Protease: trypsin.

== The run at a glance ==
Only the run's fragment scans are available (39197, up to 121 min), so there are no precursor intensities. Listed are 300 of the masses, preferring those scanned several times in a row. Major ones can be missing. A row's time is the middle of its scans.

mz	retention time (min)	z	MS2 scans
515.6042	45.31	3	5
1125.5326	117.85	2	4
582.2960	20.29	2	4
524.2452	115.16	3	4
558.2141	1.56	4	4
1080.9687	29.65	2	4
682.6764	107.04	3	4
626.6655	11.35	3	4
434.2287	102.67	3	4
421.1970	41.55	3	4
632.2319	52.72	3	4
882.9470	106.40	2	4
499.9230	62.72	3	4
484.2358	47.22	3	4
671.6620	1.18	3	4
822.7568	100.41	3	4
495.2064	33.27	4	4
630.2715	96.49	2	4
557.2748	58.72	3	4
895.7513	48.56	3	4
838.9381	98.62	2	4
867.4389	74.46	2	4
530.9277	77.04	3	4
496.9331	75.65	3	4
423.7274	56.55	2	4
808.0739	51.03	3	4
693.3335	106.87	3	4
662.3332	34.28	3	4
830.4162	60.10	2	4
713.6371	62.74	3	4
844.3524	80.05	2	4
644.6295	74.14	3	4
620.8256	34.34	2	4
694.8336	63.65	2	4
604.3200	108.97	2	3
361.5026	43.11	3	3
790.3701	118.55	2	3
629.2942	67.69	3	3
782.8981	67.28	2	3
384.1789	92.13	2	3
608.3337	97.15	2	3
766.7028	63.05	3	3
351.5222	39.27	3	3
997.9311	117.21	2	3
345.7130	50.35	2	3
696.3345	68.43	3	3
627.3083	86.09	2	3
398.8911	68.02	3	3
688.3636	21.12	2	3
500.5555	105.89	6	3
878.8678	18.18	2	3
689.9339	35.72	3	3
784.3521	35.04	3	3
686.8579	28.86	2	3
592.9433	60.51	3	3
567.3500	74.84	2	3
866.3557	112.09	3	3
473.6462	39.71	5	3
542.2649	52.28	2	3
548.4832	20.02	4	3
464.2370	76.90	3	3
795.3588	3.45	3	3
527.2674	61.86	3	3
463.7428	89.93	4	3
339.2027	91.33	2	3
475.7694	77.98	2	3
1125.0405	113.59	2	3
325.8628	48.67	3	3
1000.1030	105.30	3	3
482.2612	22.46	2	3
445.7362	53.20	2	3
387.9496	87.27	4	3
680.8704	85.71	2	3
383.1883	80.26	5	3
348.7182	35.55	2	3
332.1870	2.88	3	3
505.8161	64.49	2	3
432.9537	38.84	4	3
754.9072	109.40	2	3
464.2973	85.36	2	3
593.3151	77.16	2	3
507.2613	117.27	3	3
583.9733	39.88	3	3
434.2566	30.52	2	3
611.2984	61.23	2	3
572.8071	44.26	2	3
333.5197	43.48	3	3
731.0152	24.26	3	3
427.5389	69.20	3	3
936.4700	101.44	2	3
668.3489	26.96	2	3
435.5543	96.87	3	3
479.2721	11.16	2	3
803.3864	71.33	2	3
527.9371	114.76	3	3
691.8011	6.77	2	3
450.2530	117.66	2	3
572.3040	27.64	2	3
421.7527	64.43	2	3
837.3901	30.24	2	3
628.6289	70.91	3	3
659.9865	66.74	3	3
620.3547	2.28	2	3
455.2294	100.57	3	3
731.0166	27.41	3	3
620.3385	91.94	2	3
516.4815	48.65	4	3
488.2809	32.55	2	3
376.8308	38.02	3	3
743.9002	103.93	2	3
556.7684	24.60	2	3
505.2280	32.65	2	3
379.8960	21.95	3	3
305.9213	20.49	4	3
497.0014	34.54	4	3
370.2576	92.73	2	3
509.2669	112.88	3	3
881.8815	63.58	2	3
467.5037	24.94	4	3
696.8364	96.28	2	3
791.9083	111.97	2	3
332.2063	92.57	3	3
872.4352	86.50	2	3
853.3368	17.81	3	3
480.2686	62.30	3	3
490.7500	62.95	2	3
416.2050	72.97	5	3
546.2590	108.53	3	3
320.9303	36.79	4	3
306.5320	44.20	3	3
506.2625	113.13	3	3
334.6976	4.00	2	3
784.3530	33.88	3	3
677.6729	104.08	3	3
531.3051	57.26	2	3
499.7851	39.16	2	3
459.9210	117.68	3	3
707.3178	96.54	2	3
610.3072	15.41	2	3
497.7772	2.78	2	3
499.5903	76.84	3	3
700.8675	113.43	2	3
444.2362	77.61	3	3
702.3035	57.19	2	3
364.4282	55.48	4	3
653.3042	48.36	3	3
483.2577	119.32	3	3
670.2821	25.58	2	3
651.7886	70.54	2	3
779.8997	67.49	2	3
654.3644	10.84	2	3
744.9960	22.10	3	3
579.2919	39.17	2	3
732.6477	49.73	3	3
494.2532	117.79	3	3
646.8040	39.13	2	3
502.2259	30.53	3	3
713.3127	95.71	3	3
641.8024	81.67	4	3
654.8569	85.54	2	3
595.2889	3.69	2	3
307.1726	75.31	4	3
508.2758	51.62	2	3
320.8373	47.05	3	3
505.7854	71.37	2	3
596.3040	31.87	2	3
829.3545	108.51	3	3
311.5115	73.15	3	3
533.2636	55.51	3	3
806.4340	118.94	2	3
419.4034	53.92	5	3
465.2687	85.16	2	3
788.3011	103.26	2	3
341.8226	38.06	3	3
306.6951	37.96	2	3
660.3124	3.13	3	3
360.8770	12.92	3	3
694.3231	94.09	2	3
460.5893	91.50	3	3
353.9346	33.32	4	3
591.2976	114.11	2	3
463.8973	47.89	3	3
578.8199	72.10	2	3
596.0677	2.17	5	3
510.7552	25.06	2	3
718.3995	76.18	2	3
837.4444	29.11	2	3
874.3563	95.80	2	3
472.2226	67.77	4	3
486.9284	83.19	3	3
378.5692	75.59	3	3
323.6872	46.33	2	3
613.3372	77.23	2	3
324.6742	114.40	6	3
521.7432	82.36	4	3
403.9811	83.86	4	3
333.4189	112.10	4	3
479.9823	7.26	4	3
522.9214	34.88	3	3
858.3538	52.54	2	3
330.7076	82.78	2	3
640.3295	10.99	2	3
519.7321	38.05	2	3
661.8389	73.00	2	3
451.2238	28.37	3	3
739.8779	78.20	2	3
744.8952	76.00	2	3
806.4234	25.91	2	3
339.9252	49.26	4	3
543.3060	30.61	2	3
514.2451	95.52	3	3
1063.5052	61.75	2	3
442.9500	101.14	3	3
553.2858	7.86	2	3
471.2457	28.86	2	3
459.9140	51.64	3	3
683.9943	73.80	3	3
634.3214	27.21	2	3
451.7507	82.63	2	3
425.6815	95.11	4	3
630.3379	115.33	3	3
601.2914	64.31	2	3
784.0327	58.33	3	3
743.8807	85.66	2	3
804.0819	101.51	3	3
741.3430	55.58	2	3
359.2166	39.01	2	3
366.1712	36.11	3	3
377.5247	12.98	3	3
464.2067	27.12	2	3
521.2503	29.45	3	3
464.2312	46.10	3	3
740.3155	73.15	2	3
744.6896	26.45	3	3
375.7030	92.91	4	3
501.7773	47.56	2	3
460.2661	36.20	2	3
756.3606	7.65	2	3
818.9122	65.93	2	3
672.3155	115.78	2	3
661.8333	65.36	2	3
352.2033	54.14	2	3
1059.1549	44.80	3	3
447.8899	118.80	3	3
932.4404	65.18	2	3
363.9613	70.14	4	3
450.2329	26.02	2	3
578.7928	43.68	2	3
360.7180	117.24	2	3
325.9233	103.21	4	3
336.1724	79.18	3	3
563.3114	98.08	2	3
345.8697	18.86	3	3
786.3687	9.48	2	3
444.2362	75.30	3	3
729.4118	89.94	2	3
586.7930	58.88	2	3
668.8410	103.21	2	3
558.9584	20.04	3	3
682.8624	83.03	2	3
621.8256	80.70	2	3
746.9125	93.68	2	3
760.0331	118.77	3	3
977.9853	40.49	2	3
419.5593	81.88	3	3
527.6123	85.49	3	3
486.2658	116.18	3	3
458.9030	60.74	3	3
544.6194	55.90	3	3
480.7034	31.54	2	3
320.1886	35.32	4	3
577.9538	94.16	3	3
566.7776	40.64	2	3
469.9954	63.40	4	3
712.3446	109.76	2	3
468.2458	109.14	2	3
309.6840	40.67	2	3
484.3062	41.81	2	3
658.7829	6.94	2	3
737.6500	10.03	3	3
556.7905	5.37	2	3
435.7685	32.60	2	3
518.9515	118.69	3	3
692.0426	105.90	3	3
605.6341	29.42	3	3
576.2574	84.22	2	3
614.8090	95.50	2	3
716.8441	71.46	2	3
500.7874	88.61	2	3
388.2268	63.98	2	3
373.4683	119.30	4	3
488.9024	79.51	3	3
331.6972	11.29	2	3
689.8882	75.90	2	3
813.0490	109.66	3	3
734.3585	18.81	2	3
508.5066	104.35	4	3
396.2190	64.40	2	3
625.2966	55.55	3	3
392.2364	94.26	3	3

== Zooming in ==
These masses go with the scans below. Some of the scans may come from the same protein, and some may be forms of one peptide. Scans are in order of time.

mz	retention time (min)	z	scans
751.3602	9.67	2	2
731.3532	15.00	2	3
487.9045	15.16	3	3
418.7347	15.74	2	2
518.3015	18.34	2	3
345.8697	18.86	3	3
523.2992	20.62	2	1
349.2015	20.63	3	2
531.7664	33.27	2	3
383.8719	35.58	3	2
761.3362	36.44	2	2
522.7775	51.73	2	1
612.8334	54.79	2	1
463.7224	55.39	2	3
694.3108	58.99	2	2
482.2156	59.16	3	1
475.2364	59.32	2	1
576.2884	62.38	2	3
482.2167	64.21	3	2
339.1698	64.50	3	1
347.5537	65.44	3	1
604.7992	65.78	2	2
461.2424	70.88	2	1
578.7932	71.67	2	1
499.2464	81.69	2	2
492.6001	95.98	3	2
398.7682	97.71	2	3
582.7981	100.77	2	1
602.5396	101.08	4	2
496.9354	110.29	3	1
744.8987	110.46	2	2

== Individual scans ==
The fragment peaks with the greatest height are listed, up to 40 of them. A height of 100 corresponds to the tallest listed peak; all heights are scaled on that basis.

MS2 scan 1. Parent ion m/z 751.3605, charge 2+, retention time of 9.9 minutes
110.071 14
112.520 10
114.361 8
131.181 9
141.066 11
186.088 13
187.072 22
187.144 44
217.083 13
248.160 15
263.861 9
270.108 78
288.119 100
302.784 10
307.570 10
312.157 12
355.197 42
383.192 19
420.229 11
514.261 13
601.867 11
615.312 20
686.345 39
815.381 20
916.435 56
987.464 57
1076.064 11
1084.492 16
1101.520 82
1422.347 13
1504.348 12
Interpreted peaks: 110.071 immonium H, 186.088 internal NA, 187.072 b2, 217.083 internal DT, 248.160 y2, 270.108 b3-H2O, 288.119 b3, 383.192 b4-H2O, 514.261 y4, 615.312 y5, 686.345 y6, 815.381 y7, 916.435 y8, 987.464 y9, 1084.492 y10-NH3, 1101.520 y10
Call: ADTINATEATHETK, 99%
Protein: a variant or close relative of CagZeta protein (cagZeta, E0WJ53)

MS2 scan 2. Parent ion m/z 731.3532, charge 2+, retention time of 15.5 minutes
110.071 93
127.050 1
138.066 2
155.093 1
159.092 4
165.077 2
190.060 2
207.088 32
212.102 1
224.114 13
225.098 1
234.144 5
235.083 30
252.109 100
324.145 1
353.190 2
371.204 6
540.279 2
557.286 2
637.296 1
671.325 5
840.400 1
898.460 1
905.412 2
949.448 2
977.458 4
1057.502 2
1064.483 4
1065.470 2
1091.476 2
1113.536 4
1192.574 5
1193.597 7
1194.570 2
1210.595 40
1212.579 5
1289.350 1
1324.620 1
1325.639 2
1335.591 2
Interpreted peaks: 110.071 immonium H, 159.092 immonium W, 207.088 internal HS-H2O, 212.102 internal NP, 224.114 a2, 225.098 internal HS, 234.144 y2, 235.083 b2-NH3, 252.109 b2, 324.145 internal WH, 353.190 y3-H2O, 371.204 y3, 540.279 internal PGGTNI, 557.286 y4, 671.325 y5, 898.460 y7, 905.412 b9, 1113.536 y10, 1192.574 y11-H2O, 1210.595 y11, 1324.620 y12
Call: HNPGGTNINWHSK, 99%
Protein: Hop family outer membrane protein HopE (hopE, A0A0L0Q522)

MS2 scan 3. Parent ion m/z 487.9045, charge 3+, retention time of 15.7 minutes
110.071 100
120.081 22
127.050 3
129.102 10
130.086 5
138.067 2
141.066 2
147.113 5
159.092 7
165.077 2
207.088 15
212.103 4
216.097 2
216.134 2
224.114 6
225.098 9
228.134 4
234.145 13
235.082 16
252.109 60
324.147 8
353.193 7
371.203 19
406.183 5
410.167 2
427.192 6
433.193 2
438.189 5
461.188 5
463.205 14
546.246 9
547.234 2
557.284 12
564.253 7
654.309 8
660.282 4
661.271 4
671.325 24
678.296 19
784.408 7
The same neutral mass as scan 2, at another charge and at about the same time. Recurring here: that scan's b2, y2, y3, y4 and y5.
Interpreted peaks: 110.071 immonium H, 129.102 y1-H2O, 130.086 y1-NH3, 147.113 y1, 159.092 immonium W, 207.088 internal HS-H2O, 212.103 internal NP, 216.097 internal TN, 216.134 y2-H2O, 224.114 a2, 225.098 internal HS, 228.134 internal NI, 234.145 y2, 235.082 b2-NH3, 252.109 b2, 324.147 internal WH, 353.193 y3-H2O, 371.203 y3, 406.183 b4, 427.192 internal PGGTN, 438.189 internal NWH, 463.205 b5, 557.284 y4, 564.253 b6, 660.282 b7-H2O, 661.271 b7-NH3, 671.325 y5, 678.296 b7, 784.408 y6
Call: HNPGGTNINWHSK, 99%
Protein: Hop family outer membrane protein HopE (hopE, A0A0L0Q522)

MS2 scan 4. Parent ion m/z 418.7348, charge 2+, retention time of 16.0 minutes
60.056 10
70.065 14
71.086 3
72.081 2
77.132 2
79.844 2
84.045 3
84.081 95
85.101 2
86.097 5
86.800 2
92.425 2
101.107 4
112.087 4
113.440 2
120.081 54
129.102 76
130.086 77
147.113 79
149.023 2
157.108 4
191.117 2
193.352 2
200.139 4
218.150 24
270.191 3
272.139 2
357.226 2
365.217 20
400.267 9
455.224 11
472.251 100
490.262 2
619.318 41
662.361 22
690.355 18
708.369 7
Interpreted peaks: 84.081 immonium K-NH3, 86.097 immonium L/I, 101.107 immonium K, 112.087 immonium R-NH3, 120.081 immonium F, 129.102 y1-H2O, 130.086 y1-NH3, 147.113 y1, 200.139 y2-H2O, 218.150 y2, 270.191 b2, 357.226 b3, 365.217 y3, 455.224 b4-NH3, 472.251 b4, 619.318 b5, 662.361 a6, 690.355 b6
Call: RLSDFAK, 99%
Protein: Nickel-dependent hydrogenase large subunit (HG562_03740, A0AAE7P6V7)

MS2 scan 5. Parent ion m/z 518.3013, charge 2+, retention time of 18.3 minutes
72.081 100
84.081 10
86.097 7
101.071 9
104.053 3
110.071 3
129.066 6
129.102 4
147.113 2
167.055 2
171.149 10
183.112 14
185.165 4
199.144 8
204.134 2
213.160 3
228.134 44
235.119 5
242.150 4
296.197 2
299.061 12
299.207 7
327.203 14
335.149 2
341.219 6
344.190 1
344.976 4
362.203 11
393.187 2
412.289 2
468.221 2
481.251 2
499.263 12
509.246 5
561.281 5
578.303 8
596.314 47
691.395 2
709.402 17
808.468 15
Interpreted peaks: 72.081 immonium V, 84.081 immonium K-NH3, 86.097 immonium L/I, 101.071 a2, 110.071 immonium H, 129.066 b2, 129.102 y1-H2O, 147.113 y1, 171.149 internal VV-CO, 185.165 internal VL-CO, 199.144 internal VV, 204.134 y2, 213.160 internal VL, 228.134 b3, 235.119 internal PH, 299.207 a4, 327.203 b4, 344.190 y4-H2O, 362.203 y4, 393.187 internal PHGT, 481.251 y5-H2O, 499.263 y5, 578.303 y6-H2O, 596.314 y6, 691.395 y7-H2O, 709.402 y7, 808.468 y8
Call: GAVVLPHGTGK, 99%
Protein: Large ribosomal subunit protein uL1 (rplA, P56029)

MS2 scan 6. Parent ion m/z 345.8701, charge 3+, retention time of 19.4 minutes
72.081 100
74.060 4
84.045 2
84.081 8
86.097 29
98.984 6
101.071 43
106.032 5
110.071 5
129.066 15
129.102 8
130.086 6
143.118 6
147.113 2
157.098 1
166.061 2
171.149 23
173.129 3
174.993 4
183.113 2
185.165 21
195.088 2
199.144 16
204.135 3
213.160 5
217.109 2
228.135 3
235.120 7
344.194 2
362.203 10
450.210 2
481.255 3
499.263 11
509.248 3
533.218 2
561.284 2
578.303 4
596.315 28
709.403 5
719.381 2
Same neutral mass as scan 5, in a different charge state. Shared peaks include that scan's b2, b3, y1, y2, y4, y5, y6 and y7.
Interpreted peaks: 72.081 immonium V, 74.060 y1++, 84.081 immonium K-NH3, 86.097 immonium L/I, 101.071 a2, 110.071 immonium H, 129.066 b2, 129.102 y1-H2O, 130.086 y1-NH3, 147.113 y1, 171.149 internal VV-CO, 185.165 internal VL-CO, 195.088 internal HG, 199.144 internal VV, 204.135 y2, 213.160 internal VL, 228.135 b3, 235.120 internal PH, 344.194 y4-H2O, 362.203 y4, 450.210 internal PHGTG, 481.255 y5-H2O, 499.263 y5, 578.303 y6-H2O, 596.315 y6, 709.403 y7
Call: GAVVLPHGTGK, 99%
Protein: Large ribosomal subunit protein uL1 (rplA, P56029)

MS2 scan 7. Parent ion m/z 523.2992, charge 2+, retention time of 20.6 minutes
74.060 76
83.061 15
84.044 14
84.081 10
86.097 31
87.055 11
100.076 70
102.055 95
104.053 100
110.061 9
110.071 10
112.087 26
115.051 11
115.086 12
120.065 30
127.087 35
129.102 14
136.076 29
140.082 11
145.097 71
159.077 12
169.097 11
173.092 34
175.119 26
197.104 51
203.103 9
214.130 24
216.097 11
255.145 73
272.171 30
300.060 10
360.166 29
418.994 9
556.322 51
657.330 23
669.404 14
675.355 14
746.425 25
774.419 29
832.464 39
Interpreted peaks: 84.044 immonium Q-NH3, 86.097 immonium L/I, 112.087 immonium R-NH3, 136.076 immonium Y, 175.119 y1, 197.104 b2-NH3, 214.130 b2, 255.145 y2-NH3, 272.171 y2, 360.166 b3-NH3, 556.322 y5, 669.404 y6, 675.355 b6, 746.425 a7, 774.419 b7, 832.464 y7
Call: GRYIGQVPR, 99%
Protein: Nickel-dependent hydrogenase large subunit (HG562_03740, A0AAE7P6V7)

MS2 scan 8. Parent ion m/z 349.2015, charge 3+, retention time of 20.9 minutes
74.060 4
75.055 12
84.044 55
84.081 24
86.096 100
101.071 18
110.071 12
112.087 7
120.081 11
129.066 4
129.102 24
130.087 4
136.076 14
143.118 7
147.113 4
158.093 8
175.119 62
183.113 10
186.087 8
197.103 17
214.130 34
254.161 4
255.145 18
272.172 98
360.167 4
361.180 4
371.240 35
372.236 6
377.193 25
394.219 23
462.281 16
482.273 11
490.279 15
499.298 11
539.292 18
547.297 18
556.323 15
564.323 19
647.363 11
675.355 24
The same neutral mass as scan 7, at another charge and at about the same time. Shared peaks include scan 7's b2, b6, y1, y2 and y5.
Interpreted peaks: 84.044 immonium Q-NH3, 86.096 immonium L/I, 101.071 immonium Q, 112.087 immonium R-NH3, 136.076 immonium Y, 158.093 y1-NH3, 175.119 y1, 186.087 internal GQ, 197.103 b2-NH3, 214.130 b2, 254.161 y2-H2O, 255.145 y2-NH3, 272.172 y2, 360.167 b3-NH3, 371.240 y3, 377.193 b3, 462.281 a4, 482.273 y4-NH3, 490.279 b4, 499.298 y4, 539.292 y5-NH3, 547.297 b5, 556.323 y5, 647.363 a6, 675.355 b6
Call: GRYIGQVPR, 99%
Protein: Nickel-dependent hydrogenase large subunit (HG562_03740, A0AAE7P6V7)

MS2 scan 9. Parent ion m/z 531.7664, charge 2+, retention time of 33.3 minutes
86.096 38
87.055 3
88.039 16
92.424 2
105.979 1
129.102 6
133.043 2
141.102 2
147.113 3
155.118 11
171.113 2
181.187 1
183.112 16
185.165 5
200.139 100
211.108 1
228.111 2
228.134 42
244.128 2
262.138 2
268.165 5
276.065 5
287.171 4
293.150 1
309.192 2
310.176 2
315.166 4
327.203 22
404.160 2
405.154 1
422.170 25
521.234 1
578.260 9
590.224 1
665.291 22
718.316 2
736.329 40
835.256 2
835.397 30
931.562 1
Interpreted peaks: 86.096 immonium L/I, 87.055 a1, 88.039 immonium D, 129.102 y1-H2O, 133.043 immonium C(cam), 147.113 y1, 171.113 internal VA, 200.139 a2, 211.108 b2-NH3, 228.134 b2, 244.128 y2-H2O, 262.138 y2, 276.065 internal C[Carbamidomethyl]D, 309.192 b3-H2O, 310.176 b3-NH3, 315.166 internal VASG, 327.203 b3, 404.160 y3-H2O, 422.170 y3, 521.234 y4, 578.260 y5, 665.291 y6, 718.316 y7-H2O, 736.329 y7, 835.397 y8
Call: NLVASGVC[Carbamidomethyl]DK, 99%
Protein: S-adenosylmethionine synthase (metK, P56460)

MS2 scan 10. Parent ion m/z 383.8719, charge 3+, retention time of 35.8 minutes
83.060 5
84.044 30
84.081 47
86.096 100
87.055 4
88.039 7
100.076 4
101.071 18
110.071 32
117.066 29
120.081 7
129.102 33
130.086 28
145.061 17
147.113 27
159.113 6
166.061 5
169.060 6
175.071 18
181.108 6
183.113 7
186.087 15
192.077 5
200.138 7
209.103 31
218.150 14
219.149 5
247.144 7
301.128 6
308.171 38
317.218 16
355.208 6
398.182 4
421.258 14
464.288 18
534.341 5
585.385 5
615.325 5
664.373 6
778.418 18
Interpreted peaks: 84.044 immonium Q-NH3, 84.081 immonium K-NH3, 87.055 immonium N, 88.039 immonium D, 101.071 immonium Q, 117.066 a2, 120.081 immonium F, 129.102 y1-H2O, 130.086 y1-NH3, 145.061 b2, 147.113 y1, 181.108 y3++, 664.373 y5, 778.418 y6
Call: SGQVNFRVDK, 99%
Protein: Large ribosomal subunit protein uL1 (rplA, P56029)
Likely interfering peptide: AHVILPYHAK, 3+, precursor 383.56. Ions: 209.103 b2, 218.150 y2, 308.171 b3, 355.208 y3, 421.258 b4, 534.341 b5, 615.325 y5

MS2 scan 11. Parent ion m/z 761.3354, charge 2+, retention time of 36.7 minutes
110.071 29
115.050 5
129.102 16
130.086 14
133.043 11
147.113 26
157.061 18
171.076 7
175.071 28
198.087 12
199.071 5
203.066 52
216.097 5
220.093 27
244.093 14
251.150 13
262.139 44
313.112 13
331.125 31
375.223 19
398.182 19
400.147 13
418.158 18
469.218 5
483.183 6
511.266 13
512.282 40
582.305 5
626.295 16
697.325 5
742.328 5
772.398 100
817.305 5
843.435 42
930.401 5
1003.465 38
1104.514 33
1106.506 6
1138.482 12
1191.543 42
Interpreted peaks: 110.071 immonium H, 129.102 y1-H2O, 130.086 y1-NH3, 133.043 immonium C(cam), 147.113 y1, 175.071 a2, 198.087 internal QS-H2O, 203.066 b2, 216.097 internal QS, 244.093 internal DQ, 251.150 internal HI, 262.139 y2, 313.112 b3-H2O, 331.125 b3, 375.223 y3, 398.182 internal PYH, 400.147 b4-H2O, 418.158 b4, 469.218 internal APYH, 511.266 internal PYHI, 512.282 y4, 626.295 internal PYHID, 772.398 y6, 843.435 y7, 1003.465 y8, 1104.514 y9, 1191.543 y10
Call: SDQSTC[Carbamidomethyl]APYHIDK, 99%
Protein: Nickel-dependent hydrogenase large subunit (HG562_03740, A0AAE7P6V7)

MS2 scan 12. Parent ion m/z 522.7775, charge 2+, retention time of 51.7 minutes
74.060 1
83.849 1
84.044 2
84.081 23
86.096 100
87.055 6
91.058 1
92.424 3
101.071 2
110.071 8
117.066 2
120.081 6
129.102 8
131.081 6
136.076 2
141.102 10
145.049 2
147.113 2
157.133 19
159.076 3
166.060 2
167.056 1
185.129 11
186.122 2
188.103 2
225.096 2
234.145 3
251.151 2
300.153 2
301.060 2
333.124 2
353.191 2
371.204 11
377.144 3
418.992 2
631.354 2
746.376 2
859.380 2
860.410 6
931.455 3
Interpreted peaks: 84.081 immonium K-NH3, 86.096 immonium L/I, 87.055 immonium N, 110.071 immonium H, 120.081 immonium F, 129.102 y1-H2O, 147.113 y1, 157.133 a2, 185.129 b2, 225.096 internal HS, 234.145 y2, 251.151 internal IH, 353.191 y3-H2O, 371.204 y3, 377.144 internal NDF, 631.354 y5, 746.376 y6, 860.410 y7, 931.455 y8
Call: IANDFIHSK, 99%
Protein: Competence protein (AA973_05590, A0A024C9F8)

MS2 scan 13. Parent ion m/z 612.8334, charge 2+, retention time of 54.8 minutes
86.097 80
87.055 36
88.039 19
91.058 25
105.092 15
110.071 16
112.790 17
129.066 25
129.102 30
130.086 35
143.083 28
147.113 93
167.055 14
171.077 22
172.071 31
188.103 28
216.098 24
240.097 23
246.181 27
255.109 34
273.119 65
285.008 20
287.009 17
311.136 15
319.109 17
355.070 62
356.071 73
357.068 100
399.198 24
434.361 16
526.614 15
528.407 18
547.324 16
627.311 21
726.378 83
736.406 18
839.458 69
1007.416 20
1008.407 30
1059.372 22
Interpreted peaks: 86.097 immonium L/I, 87.055 immonium N, 88.039 immonium D, 110.071 immonium H, 129.102 y1-H2O, 130.086 y1-NH3, 147.113 y1, 172.071 b2, 188.103 internal NT-CO, 216.098 internal NT, 255.109 b3-H2O, 273.119 b3, 399.198 y3, 627.311 y5, 726.378 y6, 839.458 y7
Call: GNTLIVVEHDK, 99%
Protein: UvrABC system protein A (uvrA, P56474)

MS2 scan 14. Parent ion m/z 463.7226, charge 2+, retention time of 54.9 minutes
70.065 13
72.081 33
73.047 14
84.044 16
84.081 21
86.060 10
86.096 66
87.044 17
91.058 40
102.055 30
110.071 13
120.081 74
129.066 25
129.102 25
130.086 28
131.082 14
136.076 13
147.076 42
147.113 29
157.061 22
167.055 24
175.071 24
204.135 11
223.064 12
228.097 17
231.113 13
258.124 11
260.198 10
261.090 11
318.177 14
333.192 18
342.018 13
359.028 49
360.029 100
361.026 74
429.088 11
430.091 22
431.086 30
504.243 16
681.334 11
Interpreted peaks: 84.081 immonium K-NH3, 129.102 y1-H2O, 130.086 y1-NH3, 136.076 immonium Y, 147.076 a2, 147.113 y1, 157.061 b2-H2O, 175.071 b2, 228.097 b3-H2O, 333.192 y2, 681.334 y5
Call: SSAANYWK, 99%
Protein: Hop family outer membrane protein HopE (hopE, A0A0L0Q522)

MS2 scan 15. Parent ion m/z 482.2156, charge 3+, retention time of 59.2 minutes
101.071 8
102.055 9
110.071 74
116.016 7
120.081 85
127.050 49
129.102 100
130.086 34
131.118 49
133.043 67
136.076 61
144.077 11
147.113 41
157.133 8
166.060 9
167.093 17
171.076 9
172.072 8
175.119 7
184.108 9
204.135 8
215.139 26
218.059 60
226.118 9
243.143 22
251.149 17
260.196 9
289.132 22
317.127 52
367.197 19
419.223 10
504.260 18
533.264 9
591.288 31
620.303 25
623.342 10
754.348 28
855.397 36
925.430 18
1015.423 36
Interpreted peaks: 110.071 immonium H, 129.102 y1-H2O, 130.086 y1-NH3, 133.043 immonium C(cam), 136.076 immonium Y, 147.113 y1, 317.127 internal C[Carbamidomethyl]GV, 504.260 y3, 591.288 y4, 754.348 y5, 855.397 y6, 1015.423 y7
Call: IC[Carbamidomethyl]GVC[Carbamidomethyl]TYSH[Carbamidomethyl]YK, 40%; or something unlisted, 60%
Protein: Nickel-dependent hydrogenase large subunit (HG562_03740, A0AAE7P6V7), if the peptide is right

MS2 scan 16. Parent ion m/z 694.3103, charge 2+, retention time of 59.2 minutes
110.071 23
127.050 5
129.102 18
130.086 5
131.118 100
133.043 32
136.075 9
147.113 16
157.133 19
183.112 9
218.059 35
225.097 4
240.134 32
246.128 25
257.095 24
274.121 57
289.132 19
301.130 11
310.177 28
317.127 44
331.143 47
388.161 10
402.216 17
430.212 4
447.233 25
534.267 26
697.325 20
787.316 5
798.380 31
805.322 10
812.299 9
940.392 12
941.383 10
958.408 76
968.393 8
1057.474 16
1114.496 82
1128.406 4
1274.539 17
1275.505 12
Interpreted peaks: 110.071 immonium H, 129.102 y1-H2O, 130.086 y1-NH3, 133.043 immonium C(cam), 136.075 immonium Y, 147.113 y1, 218.059 internal C[Carbamidomethyl]G, 225.097 internal SH, 246.128 a2, 274.121 b2, 301.130 internal HY, 310.177 y2, 317.127 internal C[Carbamidomethyl]GV, 331.143 b3, 388.161 internal YSH, 402.216 a4, 430.212 b4, 447.233 y3, 534.267 y4, 697.325 y5, 798.380 y6, 940.392 y7-H2O, 941.383 b8, 958.408 y7, 1057.474 y8, 1114.496 y9, 1274.539 y10
Call: IC[Carbamidomethyl]GVC[Carbamidomethyl]TYSHYK, 99%
Protein: Nickel-dependent hydrogenase large subunit (HG562_03740, A0AAE7P6V7)

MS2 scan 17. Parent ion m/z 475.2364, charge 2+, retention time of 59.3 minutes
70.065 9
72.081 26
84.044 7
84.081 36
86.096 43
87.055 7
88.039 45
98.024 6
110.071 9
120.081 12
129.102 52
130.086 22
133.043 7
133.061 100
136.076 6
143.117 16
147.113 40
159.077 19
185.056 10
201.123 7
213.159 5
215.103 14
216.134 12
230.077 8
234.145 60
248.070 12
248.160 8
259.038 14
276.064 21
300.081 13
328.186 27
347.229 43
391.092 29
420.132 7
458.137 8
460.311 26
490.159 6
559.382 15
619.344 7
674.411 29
Interpreted peaks: 72.081 immonium V, 84.081 immonium K-NH3, 86.096 immonium L/I, 88.039 a1, 129.102 y1-H2O, 130.086 y1-NH3, 133.043 immonium C(cam), 147.113 y1, 201.123 internal LS, 213.159 internal VI, 215.103 internal DV, 216.134 y2-H2O, 234.145 y2, 248.070 a2, 276.064 b2, 328.186 internal DVI, 347.229 y3, 391.092 b3, 460.311 y4, 490.159 b4, 559.382 y5, 674.411 y6
Call: DC[Carbamidomethyl]DVILSK, 99%
Protein: Type IIS restriction enzyme R protein (MBOIIR) (mboIIM, A0A377IP59) (or a close relative)

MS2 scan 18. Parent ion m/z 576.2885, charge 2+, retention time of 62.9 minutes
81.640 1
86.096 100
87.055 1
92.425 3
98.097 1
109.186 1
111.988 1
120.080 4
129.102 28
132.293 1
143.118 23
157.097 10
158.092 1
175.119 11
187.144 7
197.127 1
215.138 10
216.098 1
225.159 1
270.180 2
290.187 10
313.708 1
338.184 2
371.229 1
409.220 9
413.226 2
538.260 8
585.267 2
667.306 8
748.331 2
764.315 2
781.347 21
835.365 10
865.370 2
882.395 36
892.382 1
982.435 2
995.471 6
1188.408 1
Interpreted peaks: 86.096 immonium L/I, 87.055 immonium N, 129.102 a2, 157.097 b2, 158.092 y1-NH3, 175.119 y1, 187.144 internal IT-CO, 197.127 internal IT-H2O, 215.138 internal IT, 216.098 internal TN, 270.180 b3, 338.184 y2, 371.229 b4, 409.220 y3, 538.260 y4, 667.306 y5, 764.315 y6-NH3, 781.347 y6, 865.370 y7-NH3, 882.395 y7, 995.471 y8
Call: GVITNEEAYR, 99%
Protein: Small ribosomal subunit protein uS8 (rpsH, P66621)

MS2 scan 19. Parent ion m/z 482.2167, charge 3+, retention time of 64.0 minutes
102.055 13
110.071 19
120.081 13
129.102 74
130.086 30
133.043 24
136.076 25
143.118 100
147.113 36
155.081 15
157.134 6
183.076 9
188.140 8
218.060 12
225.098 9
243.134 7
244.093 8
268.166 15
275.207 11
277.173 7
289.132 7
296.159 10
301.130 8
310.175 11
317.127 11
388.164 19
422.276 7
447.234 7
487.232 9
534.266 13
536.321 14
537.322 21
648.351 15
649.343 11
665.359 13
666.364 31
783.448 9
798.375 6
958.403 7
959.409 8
Against scan 16, this peptide measures about 57.02 Da heavier. The peaks in common include that scan's y1, y2, y3, y4, y6 and y7. Shifted by that mass: that scan's b3 to 388.164, b4 to 487.232.
Interpreted peaks: 110.071 immonium H, 129.102 y1-H2O, 130.086 y1-NH3, 133.043 immonium C(cam), 136.076 immonium Y, 143.118 a1, 147.113 y1, 218.060 internal C[Carbamidomethyl]G, 225.098 internal SH, 301.130 internal HY, 310.175 y2, 317.127 internal C[Carbamidomethyl]GV, 388.164 b3, 447.234 y3, 487.232 b4, 534.266 y4, 798.375 y6, 958.403 y7, 959.409 y7 iso1
Call: [Carbamidomethyl]-IC[Carbamidomethyl]GVC[Carbamidomethyl]TYSHYK, 75%; or something unlisted, 25%
Protein: Nickel-dependent hydrogenase large subunit (HG562_03740, A0AAE7P6V7), if the peptide is right

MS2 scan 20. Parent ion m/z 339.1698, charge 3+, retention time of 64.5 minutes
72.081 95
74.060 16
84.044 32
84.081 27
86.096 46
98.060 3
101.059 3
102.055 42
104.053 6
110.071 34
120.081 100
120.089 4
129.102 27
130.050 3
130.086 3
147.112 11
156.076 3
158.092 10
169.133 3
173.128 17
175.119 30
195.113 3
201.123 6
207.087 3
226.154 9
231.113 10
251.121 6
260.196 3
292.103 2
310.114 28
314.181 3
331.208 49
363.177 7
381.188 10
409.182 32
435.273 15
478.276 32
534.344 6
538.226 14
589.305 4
Interpreted peaks: 72.081 immonium V, 84.044 immonium E-H2O, 102.055 immonium E, 110.071 immonium H, 120.081 immonium F, 158.092 y1-NH3, 175.119 y1, 292.103 b3-H2O, 310.114 b3, 314.181 y3-NH3, 331.208 y3, 381.188 a4, 409.182 b4, 478.276 y4, 538.226 b5, 589.305 y5-H2O
Call: HN[Deamidated]GVEFGVR, 98%
Protein: Hop family outer membrane protein HopE (hopE, A0A0L0Q522)

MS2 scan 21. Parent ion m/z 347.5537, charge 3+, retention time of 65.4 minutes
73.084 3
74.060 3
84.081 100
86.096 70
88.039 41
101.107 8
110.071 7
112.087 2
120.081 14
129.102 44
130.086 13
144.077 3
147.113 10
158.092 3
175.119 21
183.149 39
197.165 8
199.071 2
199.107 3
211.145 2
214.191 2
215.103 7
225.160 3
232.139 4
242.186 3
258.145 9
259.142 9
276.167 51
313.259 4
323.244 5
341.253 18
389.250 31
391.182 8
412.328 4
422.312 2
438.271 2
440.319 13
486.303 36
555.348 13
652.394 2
Interpreted peaks: 74.060 immonium T, 84.081 immonium K-NH3, 86.096 immonium L/I, 88.039 immonium D, 101.107 a1, 112.087 immonium R-NH3, 158.092 y1-NH3, 175.119 y1, 183.149 internal PI-CO, 211.145 internal PI, 214.191 a2, 215.103 internal VD, 225.160 b2-NH3, 242.186 b2, 259.142 y2-NH3, 276.167 y2, 313.259 a3, 323.244 b3-H2O, 341.253 b3, 389.250 y3, 412.328 a4, 422.312 b4-H2O, 440.319 b4, 486.303 y4, 555.348 b5
Call: KIVVDPITR, 99%
Protein: Nickel-dependent hydrogenase large subunit (HG562_03740, A0AAE7P6V7)

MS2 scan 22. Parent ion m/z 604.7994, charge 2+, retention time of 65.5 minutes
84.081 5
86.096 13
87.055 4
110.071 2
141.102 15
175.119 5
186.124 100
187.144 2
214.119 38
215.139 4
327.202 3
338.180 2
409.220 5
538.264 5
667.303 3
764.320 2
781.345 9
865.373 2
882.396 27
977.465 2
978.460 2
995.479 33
Relative to scan 18, the neutral mass is about 57.02 Da heavier. Recurring here: scan 18's y1, y2, y3, y4, y5, y6, y7 and y8. Shifted by that mass: scan 18's b2 to 214.119, b3 to 327.202.
Interpreted peaks: 86.096 immonium L/I, 87.055 a1, 175.119 y1, 186.124 a2, 187.144 internal IT-CO, 214.119 b2, 215.139 internal IT, 327.202 b3, 338.180 y2, 409.220 y3, 538.264 y4, 667.303 y5, 764.320 y6-NH3, 781.345 y6, 865.373 y7-NH3, 882.396 y7, 977.465 y8-H2O, 978.460 y8-NH3, 995.479 y8
Call: [Carbamidomethyl]-GVITNEEAYR, 70%; or something unlisted, 30%
Protein: Small ribosomal subunit protein uS8 (rpsH, P66621), if the peptide is right

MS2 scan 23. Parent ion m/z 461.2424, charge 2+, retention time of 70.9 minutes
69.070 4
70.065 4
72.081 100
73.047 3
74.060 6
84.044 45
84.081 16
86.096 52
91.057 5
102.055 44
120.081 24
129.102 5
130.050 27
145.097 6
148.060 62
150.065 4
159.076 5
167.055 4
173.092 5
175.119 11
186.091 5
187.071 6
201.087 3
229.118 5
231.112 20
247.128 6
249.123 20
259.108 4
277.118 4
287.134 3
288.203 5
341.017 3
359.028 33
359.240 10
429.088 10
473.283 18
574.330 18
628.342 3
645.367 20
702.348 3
Interpreted peaks: 74.060 immonium T, 84.044 immonium E-H2O, 86.096 immonium L/I, 102.055 a1, 120.081 immonium F, 175.119 y1, 249.123 a2, 259.108 b2-H2O, 277.118 b2, 287.134 internal ATN, 288.203 y2, 359.240 y3, 473.283 y4, 574.330 y5, 628.342 y6-NH3, 645.367 y6
Call: EFATNALR, 99%
Protein: Cag pathogenicity island protein 17 (cag17, A0A2Z5W5I9)

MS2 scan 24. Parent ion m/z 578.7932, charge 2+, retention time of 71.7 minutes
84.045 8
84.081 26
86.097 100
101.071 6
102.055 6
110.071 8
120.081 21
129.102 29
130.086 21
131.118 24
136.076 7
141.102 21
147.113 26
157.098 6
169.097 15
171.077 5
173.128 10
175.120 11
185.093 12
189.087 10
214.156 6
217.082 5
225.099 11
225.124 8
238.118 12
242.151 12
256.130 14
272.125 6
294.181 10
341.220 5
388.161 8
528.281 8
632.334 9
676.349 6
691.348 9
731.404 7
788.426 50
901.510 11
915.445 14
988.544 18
Interpreted peaks: 84.045 immonium Q-NH3, 84.081 immonium K-NH3, 86.097 immonium L/I, 101.071 immonium Q, 110.071 immonium H, 120.081 immonium F, 129.102 y1-H2O, 130.086 y1-NH3, 136.076 immonium Y, 147.113 y1, 214.156 a2, 225.099 internal SH, 225.124 b2-NH3, 242.151 b2, 256.130 y4-NH3++, 294.181 y2, 388.161 internal SHY, 528.281 y4, 691.348 y5, 915.445 y7
Call: LQSHYYAFK, 99%
Protein: Outer membrane protein assembly factor BamD (bamD, O25930)

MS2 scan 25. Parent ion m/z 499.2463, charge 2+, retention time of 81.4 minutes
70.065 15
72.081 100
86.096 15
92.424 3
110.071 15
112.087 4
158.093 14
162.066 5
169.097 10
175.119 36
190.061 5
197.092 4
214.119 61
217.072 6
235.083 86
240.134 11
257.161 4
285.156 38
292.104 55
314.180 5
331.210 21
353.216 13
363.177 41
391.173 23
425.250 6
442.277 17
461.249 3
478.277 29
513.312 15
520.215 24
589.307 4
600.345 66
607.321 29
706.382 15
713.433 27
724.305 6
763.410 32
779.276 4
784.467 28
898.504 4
Compared with scan 20, the neutral mass is about 18.01 Da lighter. Recurring here: scan 20's y1, y3 and y4. Moved by the same mass: scan 20's b3 to 292.104, b4 to 391.173, b5 to 520.215.
Interpreted peaks: 72.081 immonium V, 110.071 immonium H, 112.087 immonium R-NH3, 158.093 y1-NH3, 175.119 y1, 217.072 b2-H2O, 235.083 b2, 257.161 y2-NH3, 292.104 b3, 314.180 y3-NH3, 331.210 y3, 363.177 a4, 391.173 b4, 461.249 y4-NH3, 478.277 y4, 520.215 b5, 589.307 y5-H2O, 607.321 y5, 706.382 y6, 724.305 b7, 763.410 y7
Call: HN[Ammonia-loss]GVEFGVR, 75%; or something unlisted, 25%
Protein: Hop family outer membrane protein HopE (hopE, A0A0L0Q522), if the peptide is right

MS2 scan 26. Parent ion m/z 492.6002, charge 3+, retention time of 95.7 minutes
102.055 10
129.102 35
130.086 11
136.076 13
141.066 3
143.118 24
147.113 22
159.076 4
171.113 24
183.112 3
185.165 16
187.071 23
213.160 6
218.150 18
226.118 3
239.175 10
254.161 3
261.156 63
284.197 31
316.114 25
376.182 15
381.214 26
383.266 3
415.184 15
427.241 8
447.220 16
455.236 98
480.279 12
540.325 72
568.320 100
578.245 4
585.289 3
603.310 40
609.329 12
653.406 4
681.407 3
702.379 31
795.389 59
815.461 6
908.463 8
Interpreted peaks: 102.055 immonium E, 129.102 y1-H2O, 130.086 y1-NH3, 136.076 immonium Y, 143.118 internal IG-CO, 147.113 y1, 159.076 internal GE-CO, 171.113 internal IG, 187.071 internal GE, 218.150 y2, 254.161 b2, 284.197 internal IIG, 316.114 internal GEE, 381.214 y3, 415.184 internal GEEV, 427.241 a4, 455.236 b4, 480.279 y4, 540.325 a5, 568.320 b5, 603.310 y11-NH3++, 609.329 y5, 653.406 a6, 681.407 b6, 795.389 y7, 908.463 y8
Call: RPSNIIGEEVYAK, 99%
Protein: Type IIS restriction enzyme R protein (MBOIIR) (mboIIM, A0A377IP59)

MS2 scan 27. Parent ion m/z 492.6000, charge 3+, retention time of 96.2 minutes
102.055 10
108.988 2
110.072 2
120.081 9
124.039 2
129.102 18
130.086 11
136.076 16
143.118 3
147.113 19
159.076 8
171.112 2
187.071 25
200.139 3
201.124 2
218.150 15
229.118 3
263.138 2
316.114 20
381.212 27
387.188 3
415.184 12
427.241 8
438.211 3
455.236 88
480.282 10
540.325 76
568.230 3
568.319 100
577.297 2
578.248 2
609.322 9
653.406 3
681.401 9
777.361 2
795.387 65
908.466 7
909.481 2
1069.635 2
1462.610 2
The same precursor as scan 26. The peaks in common include that scan's b6, y1, y2, y3, y4, y5, y7 and y8.
Interpreted peaks: 102.055 immonium E, 129.102 y1-H2O, 130.086 y1-NH3, 136.076 immonium Y, 143.118 internal IG-CO, 147.113 y1, 159.076 internal GE-CO, 171.112 internal IG, 187.071 internal GE, 200.139 y2-H2O, 201.124 y2-NH3, 218.150 y2, 229.118 internal EV, 263.138 internal VY, 316.114 internal GEE, 381.212 y3, 415.184 internal GEEV, 427.241 a4, 438.211 b4-NH3, 455.236 b4, 480.282 y4, 540.325 a5, 568.319 b5, 609.322 y5, 653.406 a6, 681.401 b6, 795.387 y7, 908.466 y8
Call: RPSNIIGEEVYAK, 99%
Protein: Type IIS restriction enzyme R protein (MBOIIR) (mboIIM, A0A377IP59)

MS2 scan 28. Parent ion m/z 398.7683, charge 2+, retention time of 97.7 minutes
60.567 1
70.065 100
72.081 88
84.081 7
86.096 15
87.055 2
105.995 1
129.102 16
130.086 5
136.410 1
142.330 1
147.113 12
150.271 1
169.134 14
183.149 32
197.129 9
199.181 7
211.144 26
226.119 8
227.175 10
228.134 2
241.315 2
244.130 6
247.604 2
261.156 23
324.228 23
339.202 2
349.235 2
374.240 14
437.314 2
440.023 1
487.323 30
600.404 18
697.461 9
Interpreted peaks: 70.065 immonium P, 72.081 immonium V, 84.081 immonium K-NH3, 86.096 immonium L/I, 87.055 immonium N, 129.102 y1-H2O, 130.086 y1-NH3, 147.113 y1, 169.134 a2, 183.149 internal PL-CO, 197.129 b2, 199.181 internal LL-CO, 211.144 internal PL, 227.175 internal LL, 228.134 internal IN, 244.130 y2-NH3, 261.156 y2, 324.228 internal PLL, 349.235 y6++, 374.240 y3, 437.314 internal PLLI, 487.323 y4, 600.404 y5, 697.461 y6
Call: VPLLINK, 99%
Protein: Hop family outer membrane protein HopE (hopE, A0A0L0Q522)

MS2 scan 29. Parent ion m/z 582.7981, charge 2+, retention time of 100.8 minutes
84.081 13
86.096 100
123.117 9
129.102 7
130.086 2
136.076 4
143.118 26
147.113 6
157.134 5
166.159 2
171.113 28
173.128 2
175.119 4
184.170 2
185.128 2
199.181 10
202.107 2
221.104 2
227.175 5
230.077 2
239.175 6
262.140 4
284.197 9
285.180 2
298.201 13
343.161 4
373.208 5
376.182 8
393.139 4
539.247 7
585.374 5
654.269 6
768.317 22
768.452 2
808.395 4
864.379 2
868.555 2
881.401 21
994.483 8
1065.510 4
Interpreted peaks: 84.081 immonium K-NH3, 86.096 immonium L/I, 129.102 y1-H2O, 130.086 y1-NH3, 136.076 immonium Y, 143.118 a2, 147.113 y1, 157.134 internal AI-CO, 171.113 b2, 185.128 internal AI, 199.181 internal IL-CO, 227.175 internal IL, 230.077 internal ND, 262.140 y2, 284.197 b3, 343.161 internal LND, 376.182 y3, 393.139 internal NDY, 539.247 y4, 654.269 y5, 768.317 y6, 864.379 y7-NH3, 881.401 y7, 994.483 y8, 1065.510 y9
Call: VAILNDYNDK, 99%
Protein: Uncharacterized protein (HPATCC43504_00707, A0A2R4LEK5)

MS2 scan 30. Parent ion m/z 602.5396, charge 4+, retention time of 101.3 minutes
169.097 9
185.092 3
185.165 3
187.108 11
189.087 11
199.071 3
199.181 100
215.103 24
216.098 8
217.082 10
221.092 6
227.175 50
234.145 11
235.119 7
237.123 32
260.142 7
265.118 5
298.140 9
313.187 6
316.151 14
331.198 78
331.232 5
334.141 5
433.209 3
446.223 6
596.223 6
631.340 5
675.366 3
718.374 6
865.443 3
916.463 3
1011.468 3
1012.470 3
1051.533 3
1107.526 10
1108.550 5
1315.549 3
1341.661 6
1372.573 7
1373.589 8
Interpreted peaks: 185.092 internal PS, 189.087 internal DT-CO, 199.071 internal DT-H2O, 199.181 a2, 215.103 y4-NH3++, 217.082 internal DT, 221.092 internal YG, 227.175 b2, 234.145 y2, 235.119 internal PH, 237.123 internal TY-CO, 265.118 internal TY, 298.140 internal VDT-H2O, 313.187 y3-H2O, 316.151 internal VDT, 331.198 y3, 446.223 y4, 631.340 y6, 718.374 y7, 865.443 y8, 1341.661 y14
Call: IIVDTYGGSC[Carbamidomethyl]PHGGGAFSGKDPSK, 90%
Protein: S-adenosylmethionine synthase (metK, P56460)

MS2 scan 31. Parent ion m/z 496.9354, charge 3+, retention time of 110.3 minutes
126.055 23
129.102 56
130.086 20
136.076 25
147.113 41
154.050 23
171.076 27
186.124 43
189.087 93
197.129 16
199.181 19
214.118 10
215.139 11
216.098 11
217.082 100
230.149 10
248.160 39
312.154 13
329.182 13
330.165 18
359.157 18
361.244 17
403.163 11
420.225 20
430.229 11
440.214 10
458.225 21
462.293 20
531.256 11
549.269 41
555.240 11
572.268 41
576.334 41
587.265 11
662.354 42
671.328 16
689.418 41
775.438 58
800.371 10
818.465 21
Interpreted peaks: 129.102 y1-H2O, 130.086 y1-NH3, 147.113 y1, 186.124 a2, 214.118 b2, 230.149 y2-H2O, 248.160 y2, 329.182 internal LNT, 359.157 internal KDD, 361.244 y3, 430.229 internal NTLT, 440.214 b4-NH3, 458.225 internal VKDD, 462.293 y4, 555.240 b5-NH3, 572.268 b5, 576.334 y5, 689.418 y6, 800.371 b7, 818.465 y7
Call: NVKDDVELNTLTK, 99%
Protein: Type IV secretion system apparatus protein CagM (cagM, A0AB37UXI4)

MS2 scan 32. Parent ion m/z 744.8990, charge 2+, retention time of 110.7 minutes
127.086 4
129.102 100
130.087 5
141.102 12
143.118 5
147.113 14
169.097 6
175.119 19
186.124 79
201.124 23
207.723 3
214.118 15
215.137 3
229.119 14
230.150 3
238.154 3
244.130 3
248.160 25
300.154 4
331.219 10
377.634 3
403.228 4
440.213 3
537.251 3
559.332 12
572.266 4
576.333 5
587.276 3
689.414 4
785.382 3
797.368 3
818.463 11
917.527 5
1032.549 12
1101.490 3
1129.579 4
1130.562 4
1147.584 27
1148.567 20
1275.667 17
The same neutral mass as scan 31, at another charge and at about the same time. The peaks in common include scan 31's b2, b5, y1, y2, y5, y6 and y7.
Interpreted peaks: 129.102 y1-H2O, 130.087 y1-NH3, 147.113 y1, 186.124 a2, 201.124 internal VE-CO, 214.118 b2, 215.137 internal TL, 229.119 internal VE, 230.150 y2-H2O, 244.130 internal KD, 248.160 y2, 440.213 b4-NH3, 572.266 b5, 576.333 y5, 689.414 y6, 818.463 y7, 917.527 y8, 1032.549 y9, 1129.579 y10-H2O, 1130.562 y10-NH3, 1147.584 y10, 1275.667 y11
Call: NVKDDVELNTLTK, 99%
Protein: Type IV secretion system apparatus protein CagM (cagM, A0AB37UXI4)

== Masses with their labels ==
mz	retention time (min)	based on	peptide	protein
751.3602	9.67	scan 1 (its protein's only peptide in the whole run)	ADTINATEATHETK	a variant or close relative of cagZeta (rests on one peptide)
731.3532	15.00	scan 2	HNPGGTNINWHSK	hopE
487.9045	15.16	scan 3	HNPGGTNINWHSK	hopE
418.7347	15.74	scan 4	RLSDFAK	Nickel-dependent hydrogenase large subunit (A0AAE7P6V7)
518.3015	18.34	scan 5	GAVVLPHGTGK	rplA
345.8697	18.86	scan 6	GAVVLPHGTGK	rplA
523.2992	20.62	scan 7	GRYIGQVPR	Nickel-dependent hydrogenase large subunit (A0AAE7P6V7)
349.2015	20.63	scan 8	GRYIGQVPR	Nickel-dependent hydrogenase large subunit (A0AAE7P6V7)
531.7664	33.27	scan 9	NLVASGVC[Carbamidomethyl]DK	metK
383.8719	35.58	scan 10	SGQVNFRVDK	rplA
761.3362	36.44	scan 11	SDQSTC[Carbamidomethyl]APYHIDK	Nickel-dependent hydrogenase large subunit (A0AAE7P6V7)
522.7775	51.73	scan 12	IANDFIHSK	Competence protein (A0A024C9F8)
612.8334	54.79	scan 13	GNTLIVVEHDK	uvrA
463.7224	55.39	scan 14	SSAANYWK	hopE
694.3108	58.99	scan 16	IC[Carbamidomethyl]GVC[Carbamidomethyl]TYSHYK	Nickel-dependent hydrogenase large subunit (A0AAE7P6V7)
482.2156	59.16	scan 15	IC[Carbamidomethyl]GVC[Carbamidomethyl]TYSH[Carbamidomethyl]YK (only a guess)	Nickel-dependent hydrogenase large subunit (A0AAE7P6V7), if the peptide is right
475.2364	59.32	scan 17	DC[Carbamidomethyl]DVILSK	mboIIM (or a close relative)
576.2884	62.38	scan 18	GVITNEEAYR	rpsH
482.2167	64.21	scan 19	[Carbamidomethyl]-IC[Carbamidomethyl]GVC[Carbamidomethyl]TYSHYK (uncertain)	Nickel-dependent hydrogenase large subunit (A0AAE7P6V7), if the peptide is right
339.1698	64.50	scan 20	HN[Deamidated]GVEFGVR	hopE
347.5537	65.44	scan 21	KIVVDPITR	Nickel-dependent hydrogenase large subunit (A0AAE7P6V7)
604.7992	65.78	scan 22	[Carbamidomethyl]-GVITNEEAYR (uncertain)	rpsH, if the peptide is right
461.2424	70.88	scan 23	EFATNALR	cag17
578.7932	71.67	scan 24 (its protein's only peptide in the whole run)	LQSHYYAFK	bamD (rests on one peptide)
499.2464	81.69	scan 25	HN[Ammonia-loss]GVEFGVR (uncertain)	hopE, if the peptide is right
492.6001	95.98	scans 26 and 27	RPSNIIGEEVYAK	mboIIM
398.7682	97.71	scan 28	VPLLINK	hopE
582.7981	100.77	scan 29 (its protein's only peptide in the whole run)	VAILNDYNDK	Uncharacterized protein (A0A2R4LEK5) (rests on one peptide)
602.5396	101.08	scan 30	IIVDTYGGSC[Carbamidomethyl]PHGGGAFSGKDPSK	metK
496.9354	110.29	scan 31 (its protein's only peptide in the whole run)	NVKDDVELNTLTK	cagM (rests on one peptide)
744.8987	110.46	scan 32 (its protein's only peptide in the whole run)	NVKDDVELNTLTK	cagM (rests on one peptide)

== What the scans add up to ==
- Scans 2, 3, 14, 20 and 28: 4 peptides of Hop family outer membrane protein HopE (hopE, A0A0L0Q522). These scans cover residues 67-79, 175-182 and 229-244 of its 273 residues. Scan 25 may belong here too.
- Scans 4, 7, 8, 11, 16 and 21: 5 peptides of Nickel-dependent hydrogenase large subunit (HG562_03740, A0AAE7P6V7). These scans cover residues 4-12, 61-71, 156-162, 458-470 and 476-484 of its 578 residues. Scans 15 and 19 may belong here too.
- Scans 5, 6 and 10: 2 peptides of Large ribosomal subunit protein uL1 (rplA, P56029). These scans cover residues 62-72 and 159-168 of its 234 residues.
- Scans 9 and 30: 2 peptides of S-adenosylmethionine synthase (metK, P56460). These scans cover residues 247-270 and 285-294 of its 385 residues.
- Scans 17, 26 and 27: 2 peptides of Type IIS restriction enzyme R protein (MBOIIR) (mboIIM, A0A377IP59). These scans cover residues 297-309 and 598-605 of its 645 residues. 1 of the peptides could also come from a close relative.